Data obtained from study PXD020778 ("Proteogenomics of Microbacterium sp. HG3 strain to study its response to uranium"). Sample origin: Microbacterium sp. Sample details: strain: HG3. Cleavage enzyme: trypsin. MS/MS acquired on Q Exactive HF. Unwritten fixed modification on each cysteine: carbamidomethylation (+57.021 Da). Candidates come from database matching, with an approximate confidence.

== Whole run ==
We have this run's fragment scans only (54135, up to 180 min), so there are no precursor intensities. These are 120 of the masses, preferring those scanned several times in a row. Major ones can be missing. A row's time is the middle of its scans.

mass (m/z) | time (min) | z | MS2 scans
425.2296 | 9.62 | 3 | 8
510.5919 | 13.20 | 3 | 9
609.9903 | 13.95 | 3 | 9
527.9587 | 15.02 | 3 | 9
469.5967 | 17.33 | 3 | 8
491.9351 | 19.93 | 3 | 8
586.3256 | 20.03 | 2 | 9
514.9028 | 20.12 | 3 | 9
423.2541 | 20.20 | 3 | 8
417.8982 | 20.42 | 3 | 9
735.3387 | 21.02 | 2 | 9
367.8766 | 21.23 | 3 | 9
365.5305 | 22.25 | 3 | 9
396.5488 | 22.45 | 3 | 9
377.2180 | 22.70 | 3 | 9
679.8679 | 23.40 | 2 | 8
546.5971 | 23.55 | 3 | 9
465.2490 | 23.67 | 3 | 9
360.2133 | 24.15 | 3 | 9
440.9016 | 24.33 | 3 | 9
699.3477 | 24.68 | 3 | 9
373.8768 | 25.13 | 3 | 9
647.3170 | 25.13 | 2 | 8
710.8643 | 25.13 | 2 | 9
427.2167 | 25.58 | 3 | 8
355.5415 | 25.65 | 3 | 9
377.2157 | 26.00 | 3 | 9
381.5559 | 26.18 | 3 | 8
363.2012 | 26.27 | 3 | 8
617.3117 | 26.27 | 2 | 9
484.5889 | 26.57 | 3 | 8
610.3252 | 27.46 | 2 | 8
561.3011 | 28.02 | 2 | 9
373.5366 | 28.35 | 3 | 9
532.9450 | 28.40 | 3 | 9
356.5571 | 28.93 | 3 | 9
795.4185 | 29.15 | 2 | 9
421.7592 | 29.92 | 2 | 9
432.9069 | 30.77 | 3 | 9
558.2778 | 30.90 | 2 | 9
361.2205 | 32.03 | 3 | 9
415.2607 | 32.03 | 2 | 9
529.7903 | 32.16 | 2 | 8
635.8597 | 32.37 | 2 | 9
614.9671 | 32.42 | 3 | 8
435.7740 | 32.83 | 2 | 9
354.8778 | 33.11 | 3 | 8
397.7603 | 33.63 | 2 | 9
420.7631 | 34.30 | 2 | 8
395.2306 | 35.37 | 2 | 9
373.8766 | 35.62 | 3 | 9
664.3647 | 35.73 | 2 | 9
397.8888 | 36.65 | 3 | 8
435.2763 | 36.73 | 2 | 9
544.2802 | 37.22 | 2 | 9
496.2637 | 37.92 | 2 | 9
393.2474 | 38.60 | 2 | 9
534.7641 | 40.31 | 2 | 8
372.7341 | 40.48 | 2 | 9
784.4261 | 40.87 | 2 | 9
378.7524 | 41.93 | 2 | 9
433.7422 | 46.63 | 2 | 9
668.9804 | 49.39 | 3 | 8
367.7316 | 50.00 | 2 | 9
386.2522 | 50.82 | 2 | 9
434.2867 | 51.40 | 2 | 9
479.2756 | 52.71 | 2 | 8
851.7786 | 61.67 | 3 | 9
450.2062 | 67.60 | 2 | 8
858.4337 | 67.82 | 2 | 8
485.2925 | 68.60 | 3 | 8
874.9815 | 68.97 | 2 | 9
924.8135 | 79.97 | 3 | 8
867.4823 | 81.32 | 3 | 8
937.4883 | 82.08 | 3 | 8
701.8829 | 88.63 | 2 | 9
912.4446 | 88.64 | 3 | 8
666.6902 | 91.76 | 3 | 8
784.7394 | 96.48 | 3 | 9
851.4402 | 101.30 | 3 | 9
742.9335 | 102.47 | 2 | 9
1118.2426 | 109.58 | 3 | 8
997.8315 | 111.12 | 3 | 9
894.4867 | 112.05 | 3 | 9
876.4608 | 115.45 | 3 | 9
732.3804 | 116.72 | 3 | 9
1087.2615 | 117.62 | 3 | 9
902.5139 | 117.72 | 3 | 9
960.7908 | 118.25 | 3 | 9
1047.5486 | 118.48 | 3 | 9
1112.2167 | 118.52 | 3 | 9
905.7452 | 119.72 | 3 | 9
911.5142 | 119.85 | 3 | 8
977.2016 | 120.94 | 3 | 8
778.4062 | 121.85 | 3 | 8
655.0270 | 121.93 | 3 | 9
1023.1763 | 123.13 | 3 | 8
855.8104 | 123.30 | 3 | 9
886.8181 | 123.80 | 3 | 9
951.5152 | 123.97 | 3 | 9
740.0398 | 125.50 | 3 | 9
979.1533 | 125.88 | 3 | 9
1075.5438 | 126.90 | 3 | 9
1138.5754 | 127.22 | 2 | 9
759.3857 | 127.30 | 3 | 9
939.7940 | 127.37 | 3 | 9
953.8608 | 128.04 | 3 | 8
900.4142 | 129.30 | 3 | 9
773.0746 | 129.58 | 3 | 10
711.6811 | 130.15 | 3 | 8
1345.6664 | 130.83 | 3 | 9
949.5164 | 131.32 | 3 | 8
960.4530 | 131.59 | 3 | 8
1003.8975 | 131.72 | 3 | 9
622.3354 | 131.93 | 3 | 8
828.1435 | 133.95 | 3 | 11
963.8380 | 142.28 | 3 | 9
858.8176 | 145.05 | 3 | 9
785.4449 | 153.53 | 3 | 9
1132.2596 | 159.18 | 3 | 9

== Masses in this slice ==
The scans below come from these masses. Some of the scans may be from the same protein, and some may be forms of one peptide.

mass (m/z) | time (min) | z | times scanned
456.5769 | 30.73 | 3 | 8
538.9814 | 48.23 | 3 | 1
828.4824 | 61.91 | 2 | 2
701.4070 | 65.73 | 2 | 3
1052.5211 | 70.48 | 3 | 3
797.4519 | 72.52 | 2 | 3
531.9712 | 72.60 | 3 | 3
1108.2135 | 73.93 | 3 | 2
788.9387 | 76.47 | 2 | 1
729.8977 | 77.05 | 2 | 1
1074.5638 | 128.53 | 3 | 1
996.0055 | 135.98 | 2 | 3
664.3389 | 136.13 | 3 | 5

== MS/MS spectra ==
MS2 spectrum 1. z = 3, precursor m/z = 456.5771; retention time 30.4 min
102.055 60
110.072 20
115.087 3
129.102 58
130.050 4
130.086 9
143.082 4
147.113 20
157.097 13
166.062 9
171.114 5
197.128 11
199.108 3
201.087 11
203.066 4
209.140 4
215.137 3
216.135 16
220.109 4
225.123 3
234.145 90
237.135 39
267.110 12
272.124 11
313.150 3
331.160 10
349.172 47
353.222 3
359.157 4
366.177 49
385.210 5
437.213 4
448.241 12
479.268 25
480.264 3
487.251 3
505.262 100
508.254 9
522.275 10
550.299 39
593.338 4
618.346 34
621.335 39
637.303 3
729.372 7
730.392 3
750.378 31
Fragment ions:
- 147.113: y1
- 234.145: y2
- 349.172: y3
- 448.241: y4
- 505.262: y5
- 618.346: y6
- 237.135: b2
- 366.177: b3
- 550.299: b5
- 621.335: b6
- 750.378: b7
- 129.102: y1-H2O
- 130.086: y1-NH3
- 216.135: y2-H2O
- 331.160: y3-H2O
- 487.251: y5-H2O
- 729.372: y7-H2O
- 209.140: a2
- 593.338: a6
- 115.087: internal AA-CO
- 143.082: internal AA
- 157.097: internal GV
- 171.114: internal LG
- 201.087: internal AE
- 203.066: internal DS
- 267.110: internal HE
- 272.124: internal AAE
- 359.157: internal GVDS
- 385.210: internal EIAA
- 102.055: immonium E
- 110.072: immonium H
Hits: {"VHEIAAELGVDSK": "secure"}

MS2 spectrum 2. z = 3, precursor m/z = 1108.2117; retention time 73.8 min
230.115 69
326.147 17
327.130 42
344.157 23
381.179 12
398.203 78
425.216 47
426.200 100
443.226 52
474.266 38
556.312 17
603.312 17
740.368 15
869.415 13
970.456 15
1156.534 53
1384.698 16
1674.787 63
Fragment ions:
- 474.266: y4
- 603.312: y5
- 740.368: y6
- 869.415: y7
- 970.456: y8
- 1156.534: y9
- 1674.787: y14
- 230.115: b2
- 344.157: b3
- 443.226: b4
- 556.312: b5
- 326.147: b3-H2O
- 327.130: b3-NH3
- 425.216: b4-H2O
- 426.200: b4-NH3
Hits: {"QTNVIEGEAGGITQHIGAYQVWTEHEGIER": "probable"}

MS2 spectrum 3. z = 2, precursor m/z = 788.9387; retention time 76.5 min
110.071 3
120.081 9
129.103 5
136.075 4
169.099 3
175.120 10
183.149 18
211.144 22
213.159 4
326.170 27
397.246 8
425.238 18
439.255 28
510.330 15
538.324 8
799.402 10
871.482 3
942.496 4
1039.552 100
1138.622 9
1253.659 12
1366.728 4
Fragment ions:
- 175.120: y1
- 942.496: y10
- 1039.552: y11
- 1138.622: y12
- 1253.659: y13
- 1366.728: y14
- 211.144: b2
- 439.255: b4
- 538.324: b5
- 183.149: a2
- 510.330: a5
- 169.099: internal PA
- 326.170: internal PID
- 425.238: internal PIDV
Hits: {"LPIDVPAGVTVSVN[-17.0265]GR": "outside chance"}

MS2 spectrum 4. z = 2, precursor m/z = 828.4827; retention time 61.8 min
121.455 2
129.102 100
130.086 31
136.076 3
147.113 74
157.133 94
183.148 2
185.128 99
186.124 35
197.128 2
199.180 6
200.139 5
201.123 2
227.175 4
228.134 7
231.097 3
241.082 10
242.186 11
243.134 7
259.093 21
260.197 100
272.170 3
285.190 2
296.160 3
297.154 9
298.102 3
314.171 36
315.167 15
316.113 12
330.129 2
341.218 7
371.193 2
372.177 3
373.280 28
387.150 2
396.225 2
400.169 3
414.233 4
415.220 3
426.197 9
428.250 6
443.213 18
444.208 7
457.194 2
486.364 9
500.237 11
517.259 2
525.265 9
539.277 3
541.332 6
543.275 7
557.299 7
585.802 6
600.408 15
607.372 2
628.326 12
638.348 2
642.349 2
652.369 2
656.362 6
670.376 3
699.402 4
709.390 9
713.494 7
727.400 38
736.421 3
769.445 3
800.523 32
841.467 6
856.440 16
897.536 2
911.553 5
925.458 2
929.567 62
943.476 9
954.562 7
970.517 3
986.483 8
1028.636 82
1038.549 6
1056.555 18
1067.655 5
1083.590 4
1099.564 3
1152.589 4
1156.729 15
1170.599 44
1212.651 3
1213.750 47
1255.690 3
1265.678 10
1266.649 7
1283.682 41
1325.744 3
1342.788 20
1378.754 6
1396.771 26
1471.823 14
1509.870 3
Fragment ions:
- 147.113: y1
- 260.197: y2
- 373.280: y3
- 486.364: y4
- 600.408: y5
- 713.494: y6
- 800.523: y7
- 929.567: y8
- 1028.636: y9
- 1156.729: y10
- 1213.750: y11
- 1342.788: y12
- 1471.823: y13
- 736.421: y13 2+
- 185.128: b2
- 314.171: b3
- 443.213: b4
- 500.237: b5
- 628.326: b6
- 727.400: b7
- 856.440: b8
- 943.476: b9
- 1056.555: b10
- 1170.599: b11
- 585.802: b11 2+
- 1283.682: b12
- 642.349: b12 2+
- 1396.771: b13
- 129.102: y1-H2O
- 130.086: y1-NH3
- 242.186: y2-H2O
- 911.553: y8-H2O
- 296.160: b3-H2O
- 709.390: b7-H2O
- 925.458: b9-H2O
- 1038.549: b10-H2O
- 1152.589: b11-H2O
- 1265.678: b12-H2O
- 1266.649: b12-NH3
- 1378.754: b13-H2O
- 157.133: a2
- 415.220: a4
- 699.402: a7
- 1255.690: a12
- 186.124: internal GK
- 199.180: internal LI-CO
- 200.139: internal LN-CO
- 201.123: internal SL
- 227.175: internal LI
- 228.134: internal LN
- 231.097: internal EE-CO
- 241.082: internal EE-H2O
- 243.134: internal LE
- 259.093: internal EE
- 285.190: internal GKV
- 297.154: internal EGK-H2O
- 298.102: internal EEG-H2O
- 315.167: internal EGK
- 316.113: internal EEG
- 341.218: internal LNL
- 372.177: internal LEE
- 414.233: internal EGKV
- 428.250: internal SLNL
- 444.208: internal EEGK
Hits: {"ALEEGKVESLNLIIK": "secure"}

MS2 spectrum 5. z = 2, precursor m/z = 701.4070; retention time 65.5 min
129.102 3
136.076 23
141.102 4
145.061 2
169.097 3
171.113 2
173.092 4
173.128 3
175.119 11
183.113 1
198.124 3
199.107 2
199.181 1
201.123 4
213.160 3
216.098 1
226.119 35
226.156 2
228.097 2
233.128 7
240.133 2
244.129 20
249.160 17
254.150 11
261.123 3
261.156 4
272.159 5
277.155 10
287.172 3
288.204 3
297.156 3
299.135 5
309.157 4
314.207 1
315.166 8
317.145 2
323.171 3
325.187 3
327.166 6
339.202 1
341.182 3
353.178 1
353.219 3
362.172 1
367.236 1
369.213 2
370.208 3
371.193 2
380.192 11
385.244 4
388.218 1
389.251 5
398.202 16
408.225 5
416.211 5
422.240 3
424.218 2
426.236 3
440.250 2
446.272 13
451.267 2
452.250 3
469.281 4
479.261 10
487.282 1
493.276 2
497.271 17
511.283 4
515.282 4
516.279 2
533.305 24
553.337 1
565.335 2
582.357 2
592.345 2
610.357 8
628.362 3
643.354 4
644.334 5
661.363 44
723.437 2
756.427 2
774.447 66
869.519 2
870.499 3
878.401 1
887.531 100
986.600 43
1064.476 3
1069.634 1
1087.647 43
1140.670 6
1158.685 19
Fragment ions:
- 175.119: y1
- 288.204: y2
- 389.251: y3
- 446.272: y4
- 533.305: y5
- 661.363: y6
- 774.447: y7
- 887.531: y8
- 986.600: y9
- 1087.647: y10
- 1158.685: y11
- 145.061: b2
- 244.129: b3
- 315.166: b4
- 416.211: b5
- 515.282: b6
- 628.362: b7
- 516.279: y5-NH3
- 643.354: y6-H2O
- 644.334: y6-NH3
- 870.499: y8-NH3
- 1069.634: y10-H2O
- 1140.670: y11-H2O
- 226.119: b3-H2O
- 297.156: b4-H2O
- 398.202: b5-H2O
- 497.271: b6-H2O
- 610.357: b7-H2O
- 723.437: b8-H2O
- 287.172: a4
- 388.218: a5
- 171.113: internal VA
- 173.092: internal AT
- 173.128: internal TV-CO
- 183.113: internal TV-H2O
- 201.123: internal TV
- 213.160: internal VL
- 216.098: internal QS
- 254.150: internal VAT-H2O
- 272.159: internal VAT
- 314.207: internal TVL
- 385.244: internal ATVL
Hits: {"GSVATVLIQSGTLR": "secure"}

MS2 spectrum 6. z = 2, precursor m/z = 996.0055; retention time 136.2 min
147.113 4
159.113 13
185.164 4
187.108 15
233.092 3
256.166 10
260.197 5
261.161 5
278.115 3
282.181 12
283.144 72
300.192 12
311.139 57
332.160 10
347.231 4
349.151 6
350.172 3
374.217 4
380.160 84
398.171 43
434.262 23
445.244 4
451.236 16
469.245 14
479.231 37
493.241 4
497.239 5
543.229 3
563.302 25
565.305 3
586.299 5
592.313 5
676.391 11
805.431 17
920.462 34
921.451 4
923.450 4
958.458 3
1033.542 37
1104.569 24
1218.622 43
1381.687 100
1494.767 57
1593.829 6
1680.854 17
Fragment ions:
- 147.113: y1
- 260.197: y2
- 347.231: y3
- 434.262: y4
- 563.302: y5
- 676.391: y6
- 805.431: y7
- 920.462: y8
- 1033.542: y9
- 1104.569: y10
- 1218.622: y11
- 1381.687: y12
- 1494.767: y13
- 1593.829: y14
- 1680.854: y15
- 311.139: b2
- 398.171: b3
- 497.239: b4
- 958.458: b8
- 380.160: b3-H2O
- 479.231: b4-H2O
- 592.313: b5-H2O
- 283.144: a2
- 469.245: a4
- 159.113: internal SV-CO
- 187.108: internal SV
- 278.115: internal YN
- 282.181: internal SVI-H2O
- 300.192: internal SVI
- 332.160: internal YSV-H2O
- 349.151: internal YNA
- 350.172: internal YSV
Hits: {"FYSVIYNAIDEIESSLK": "secure"}

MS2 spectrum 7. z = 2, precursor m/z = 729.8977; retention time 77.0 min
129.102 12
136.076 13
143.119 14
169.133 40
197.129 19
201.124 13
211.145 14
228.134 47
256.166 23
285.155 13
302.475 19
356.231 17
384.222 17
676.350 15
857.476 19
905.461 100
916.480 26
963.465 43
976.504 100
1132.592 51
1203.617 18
Fragment ions:
- 676.350: y5
- 905.461: y8
- 976.504: y9
- 1132.592: y11
- 1203.617: y12
- 256.166: b3
- 384.222: b5
- 129.102: a2
- 356.231: a5
- 228.134: internal GVA
- 285.155: internal GVAG
Hits: {"VGVAGVAGTAAFPWR": "probable"}

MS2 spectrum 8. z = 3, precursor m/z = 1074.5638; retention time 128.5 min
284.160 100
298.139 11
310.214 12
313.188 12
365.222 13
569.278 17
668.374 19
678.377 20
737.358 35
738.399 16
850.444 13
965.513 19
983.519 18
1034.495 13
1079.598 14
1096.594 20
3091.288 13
Fragment ions:
- 284.160: y3
- 313.188: b3
- 668.374: b7
- 983.519: b10
- 1096.594: b11
- 965.513: b10-H2O
- 298.139: internal PAE
- 310.214: internal VLP
- 365.222: internal PAPV
Hits: {"AIQAGQVDTVLPAPVWADPAEAPIVVEEAPAP": "uncertain"}

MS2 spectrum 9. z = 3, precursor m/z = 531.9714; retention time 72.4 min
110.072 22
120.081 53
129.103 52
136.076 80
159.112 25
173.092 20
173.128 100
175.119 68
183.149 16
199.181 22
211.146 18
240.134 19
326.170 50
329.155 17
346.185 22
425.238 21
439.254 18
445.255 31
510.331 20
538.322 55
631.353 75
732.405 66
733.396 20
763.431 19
Fragment ions:
- 175.119: y1
- 346.185: y3
- 445.255: y4
- 631.353: y6
- 732.405: y7
- 211.146: b2
- 439.254: b4
- 538.322: b5
- 763.431: b8
- 329.155: y3-NH3
- 183.149: a2
- 510.331: a5
- 326.170: internal PID
- 425.238: internal PIDV
Hits: {"LPIDVPAGVTVSVNGR": "secure"}

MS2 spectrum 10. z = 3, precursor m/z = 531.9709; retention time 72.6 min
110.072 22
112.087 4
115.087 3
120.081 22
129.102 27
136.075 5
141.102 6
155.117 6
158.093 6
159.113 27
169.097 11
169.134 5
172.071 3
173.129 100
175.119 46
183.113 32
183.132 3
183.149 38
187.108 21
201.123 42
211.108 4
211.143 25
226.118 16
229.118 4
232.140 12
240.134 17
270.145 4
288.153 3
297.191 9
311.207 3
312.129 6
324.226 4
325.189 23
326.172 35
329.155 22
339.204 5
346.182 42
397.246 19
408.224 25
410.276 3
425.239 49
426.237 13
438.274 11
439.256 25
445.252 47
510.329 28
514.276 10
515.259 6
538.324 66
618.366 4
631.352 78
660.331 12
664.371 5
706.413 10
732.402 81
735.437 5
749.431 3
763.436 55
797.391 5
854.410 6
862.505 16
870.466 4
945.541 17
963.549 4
Same precursor as scan 9 and at about the same time. The peaks in common include that scan's b4, b5, b8, y1, y3, y4, y6 and y7.
Fragment ions:
- 175.119: y1
- 232.140: y2
- 346.182: y3
- 445.252: y4
- 631.352: y6
- 732.402: y7
- 211.143: b2
- 324.226: b3
- 439.256: b4
- 538.324: b5
- 706.413: b7
- 763.436: b8
- 862.505: b9
- 963.549: b10
- 158.093: y1-NH3
- 329.155: y3-NH3
- 514.276: y5-H2O
- 515.259: y5-NH3
- 945.541: b10-H2O
- 183.149: a2
- 510.329: a5
- 735.437: a8
- 141.102: internal PA-CO
- 159.113: internal VS-CO
- 169.097: internal PA
- 172.071: internal NG
- 173.129: internal VT-CO
- 183.113: internal VT-H2O
- 187.108: internal VS
- 201.123: internal VT
- 226.118: internal PAG
- 229.118: internal ID
- 270.145: internal TVS-H2O
- 288.153: internal TVS
- 325.189: internal VPAG
- 326.172: internal PID
- 425.239: internal PIDV
- 426.237: internal PAGVT
- 112.087: immonium R-NH3
Hits: {"LPIDVPAGVTVSVNGR": "secure"}

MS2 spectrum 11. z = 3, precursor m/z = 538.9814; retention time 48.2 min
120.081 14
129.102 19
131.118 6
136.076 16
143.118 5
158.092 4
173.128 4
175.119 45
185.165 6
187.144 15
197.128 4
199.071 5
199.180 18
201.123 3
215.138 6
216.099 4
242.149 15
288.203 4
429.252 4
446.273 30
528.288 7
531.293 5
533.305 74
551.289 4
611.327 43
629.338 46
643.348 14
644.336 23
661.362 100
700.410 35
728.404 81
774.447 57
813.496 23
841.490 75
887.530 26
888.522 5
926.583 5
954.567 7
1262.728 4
Compared with scan 5, this peptide measures about 213.12 Da heavier. Shared peaks include that scan's y1, y2, y4, y5, y6, y7 and y8. Shifted by that mass: that scan's b4 to 528.288 (b6 here), b5 to 629.338 (b7 here), b6 to 728.404 (b8 here), b7 to 841.490 (b9 here).
Fragment ions:
- 175.119: y1
- 288.203: y2
- 446.273: y4
- 533.305: y5
- 661.362: y6
- 774.447: y7
- 887.530: y8
- 528.288: b6
- 629.338: b7
- 728.404: b8
- 841.490: b9
- 954.567: b10
- 158.092: y1-NH3
- 643.348: y6-H2O
- 644.336: y6-NH3
- 611.327: b7-H2O
- 700.410: a8
- 813.496: a9
- 926.583: a10
- 173.128: internal TV-CO
- 187.144: internal TL-CO
- 197.128: internal TL-H2O
- 201.123: internal TV
- 215.138: internal TL
- 216.099: internal QS
- 242.149: internal IQ
Hits: {"GRGSVATVLIQSGTLR": "secure"}

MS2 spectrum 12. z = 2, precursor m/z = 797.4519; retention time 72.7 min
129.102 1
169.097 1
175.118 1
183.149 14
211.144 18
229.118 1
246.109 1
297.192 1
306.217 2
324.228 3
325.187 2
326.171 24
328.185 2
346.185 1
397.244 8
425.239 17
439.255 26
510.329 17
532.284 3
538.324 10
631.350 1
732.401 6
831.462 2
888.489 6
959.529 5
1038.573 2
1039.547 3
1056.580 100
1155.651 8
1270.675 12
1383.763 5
Same neutral mass as scan 10, in a different charge state and at about the same time. The peaks in common include that scan's b2, b3, b4, b5, y1, y3, y6 and y7.
Fragment ions:
- 175.118: y1
- 346.185: y3
- 532.284: y5
- 631.350: y6
- 732.401: y7
- 831.462: y8
- 888.489: y9
- 959.529: y10
- 1056.580: y11
- 1155.651: y12
- 1270.675: y13
- 1383.763: y14
- 211.144: b2
- 324.228: b3
- 439.255: b4
- 538.324: b5
- 1038.573: y11-H2O
- 1039.547: y11-NH3
- 306.217: b3-H2O
- 183.149: a2
- 510.329: a5
- 169.097: internal PA
- 229.118: internal ID
- 325.187: internal VPAG
- 326.171: internal PID
- 328.185: internal IDV
- 425.239: internal PIDV
Hits: {"LPIDVPAGVTVSVNGR": "secure"}

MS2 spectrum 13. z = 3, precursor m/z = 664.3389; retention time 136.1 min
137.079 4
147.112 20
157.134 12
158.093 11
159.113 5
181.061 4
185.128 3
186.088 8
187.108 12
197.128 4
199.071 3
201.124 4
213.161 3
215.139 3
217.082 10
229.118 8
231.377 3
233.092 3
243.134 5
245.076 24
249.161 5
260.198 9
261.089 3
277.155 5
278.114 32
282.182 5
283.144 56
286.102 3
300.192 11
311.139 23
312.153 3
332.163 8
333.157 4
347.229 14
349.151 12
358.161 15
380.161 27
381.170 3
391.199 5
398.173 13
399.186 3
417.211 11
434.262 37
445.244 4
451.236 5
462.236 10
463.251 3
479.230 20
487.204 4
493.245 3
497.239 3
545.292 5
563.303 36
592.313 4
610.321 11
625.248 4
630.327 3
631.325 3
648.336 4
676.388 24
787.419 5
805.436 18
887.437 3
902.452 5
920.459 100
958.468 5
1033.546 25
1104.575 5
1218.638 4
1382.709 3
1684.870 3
The same neutral mass as scan 6, in a different charge state and at about the same time. Recurring here: scan 6's y4, y5, y6, y7, y8, y9, y10 and y11.
Fragment ions:
- 147.112: y1
- 260.198: y2
- 347.229: y3
- 434.262: y4
- 563.303: y5
- 676.388: y6
- 805.436: y7
- 920.459: y8
- 1033.546: y9
- 1104.575: y10
- 1218.638: y11
- 311.139: b2
- 398.173: b3
- 497.239: b4
- 610.321: b5
- 887.437: b7
- 958.468: b8
- 545.292: y5-H2O
- 787.419: y7-H2O
- 902.452: y8-H2O
- 380.161: b3-H2O
- 479.230: b4-H2O
- 592.313: b5-H2O
- 283.144: a2
- 157.134: internal AI-CO
- 158.093: internal NA-CO
- 159.113: internal SV-CO
- 185.128: internal AI
- 186.088: internal NA
- 187.108: internal SV
- 199.071: internal ES-H2O
- 201.124: internal SL
- 213.161: internal VI
- 215.139: internal EI-CO
- 217.082: internal ES
- 229.118: internal ID
- 243.134: internal EI
- 245.076: internal DE
- 249.161: internal IY-CO
- 277.155: internal IY
- 278.114: internal YN
- 282.182: internal SVI-H2O
- 300.192: internal SVI
- 349.151: internal YNA
- 358.161: internal IDE
- 391.199: internal IYN
- 462.236: internal IYNA
- 487.204: internal DEIE
Hits: {"FYSVIYNAIDEIESSLK": "secure"}

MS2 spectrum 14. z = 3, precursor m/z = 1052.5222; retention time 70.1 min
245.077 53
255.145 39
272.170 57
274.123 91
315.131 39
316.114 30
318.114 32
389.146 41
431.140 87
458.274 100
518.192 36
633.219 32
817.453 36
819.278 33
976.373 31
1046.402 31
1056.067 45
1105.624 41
Fragment ions:
- 272.170: y2
- 458.274: y4
- 817.453: y15 2+
- 274.123: b3
- 389.146: b4
- 518.192: b5
- 633.219: b6
- 819.278: b8
- 1046.402: b10
- 255.145: y2-NH3
- 245.077: internal DE
- 315.131: internal GEQ
- 316.114: internal ADE
- 431.140: internal ADEN[+0.9840]
Hits: {"AMADEN[+0.9840]GEQVLEAYPSRPVQVQGLNSVPR": "probable"}

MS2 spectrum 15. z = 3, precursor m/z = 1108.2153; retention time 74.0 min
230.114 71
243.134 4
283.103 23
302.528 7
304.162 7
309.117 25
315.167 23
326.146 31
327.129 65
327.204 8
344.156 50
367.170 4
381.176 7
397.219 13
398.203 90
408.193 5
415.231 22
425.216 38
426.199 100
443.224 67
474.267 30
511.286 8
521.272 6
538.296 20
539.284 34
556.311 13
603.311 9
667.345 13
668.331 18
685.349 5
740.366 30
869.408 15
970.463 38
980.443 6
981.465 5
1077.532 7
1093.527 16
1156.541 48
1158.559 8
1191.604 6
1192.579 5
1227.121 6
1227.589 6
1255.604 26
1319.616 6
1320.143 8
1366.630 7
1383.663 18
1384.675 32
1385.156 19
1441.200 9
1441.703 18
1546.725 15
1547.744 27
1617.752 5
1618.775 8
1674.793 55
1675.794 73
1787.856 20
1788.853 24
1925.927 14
The same precursor as scan 2 and at about the same time. Shared peaks include that scan's b5, y4, y5, y6, y7, y8, y9 and y14.
Fragment ions:
- 304.162: y2
- 474.267: y4
- 603.311: y5
- 740.366: y6
- 869.408: y7
- 970.463: y8
- 1156.541: y9
- 1255.604: y10
- 1383.663: y11
- 1546.725: y12
- 1617.752: y13
- 1674.793: y14
- 1787.856: y15
- 1077.532: y18 2+
- 1319.616: y24 2+
- 230.114: b2
- 344.156: b3
- 443.224: b4
- 556.311: b5
- 685.349: b6
- 1227.589: b23 2+
- 1366.630: y11-NH3
- 326.146: b3-H2O
- 327.129: b3-NH3
- 425.216: b4-H2O
- 426.199: b4-NH3
- 538.296: b5-H2O
- 539.284: b5-NH3
- 667.345: b6-H2O
- 668.331: b6-NH3
- 981.465: b10-H2O
- 415.231: a4
- 243.134: internal IE
- 315.167: internal TNV
- 327.204: internal NVI
- 367.170: internal TQH
- 1675.794: y14 M+1
- 1788.853: y15 M+1
Hits: {"QTNVIEGEAGGITQHIGAYQVWTEHEGIER": "probable"}

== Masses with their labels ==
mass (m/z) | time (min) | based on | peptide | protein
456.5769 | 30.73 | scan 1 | VHEIAAELGVDSK | infB
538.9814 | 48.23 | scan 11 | GRGSVATVLIQSGTLR | infB
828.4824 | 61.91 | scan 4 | ALEEGKVESLNLIIK | infB
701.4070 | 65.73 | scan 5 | GSVATVLIQSGTLR | infB
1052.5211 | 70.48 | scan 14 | AMADEN[+0.9840]GEQVLEAYPSRPVQVQGLNSVPR | infB
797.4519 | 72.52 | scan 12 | LPIDVPAGVTVSVNGR | -
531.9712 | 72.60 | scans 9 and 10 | LPIDVPAGVTVSVNGR | -
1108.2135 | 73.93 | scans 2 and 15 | QTNVIEGEAGGITQHIGAYQVWTEHEGIER | infB
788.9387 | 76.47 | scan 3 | LPIDVPAGVTVSVN[-17.0265]GR (only a guess) | -
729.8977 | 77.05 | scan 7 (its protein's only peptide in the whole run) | VGVAGVAGTAAFPWR | Putative 3-methyladenine DNA glycosylase (A0A2T7W9Y6) (rests on one peptide)
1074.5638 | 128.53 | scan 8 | AIQAGQVDTVLPAPVWADPAEAPIVVEEAPAP (uncertain) | -
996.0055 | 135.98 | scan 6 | FYSVIYNAIDEIESSLK | infB
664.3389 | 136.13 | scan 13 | FYSVIYNAIDEIESSLK | infB

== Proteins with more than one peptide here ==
- Scans 1, 2, 4, 5, 6, 11, 13, 14 and 15: 7 peptides of Translation initiation factor IF-2 (infB, A0AAJ5SH03, Microbacterium maritypicum). These scans cover residues 7-19, 436-465, 605-620, 636-664, 709-723 and 797-813 of its 919 residues.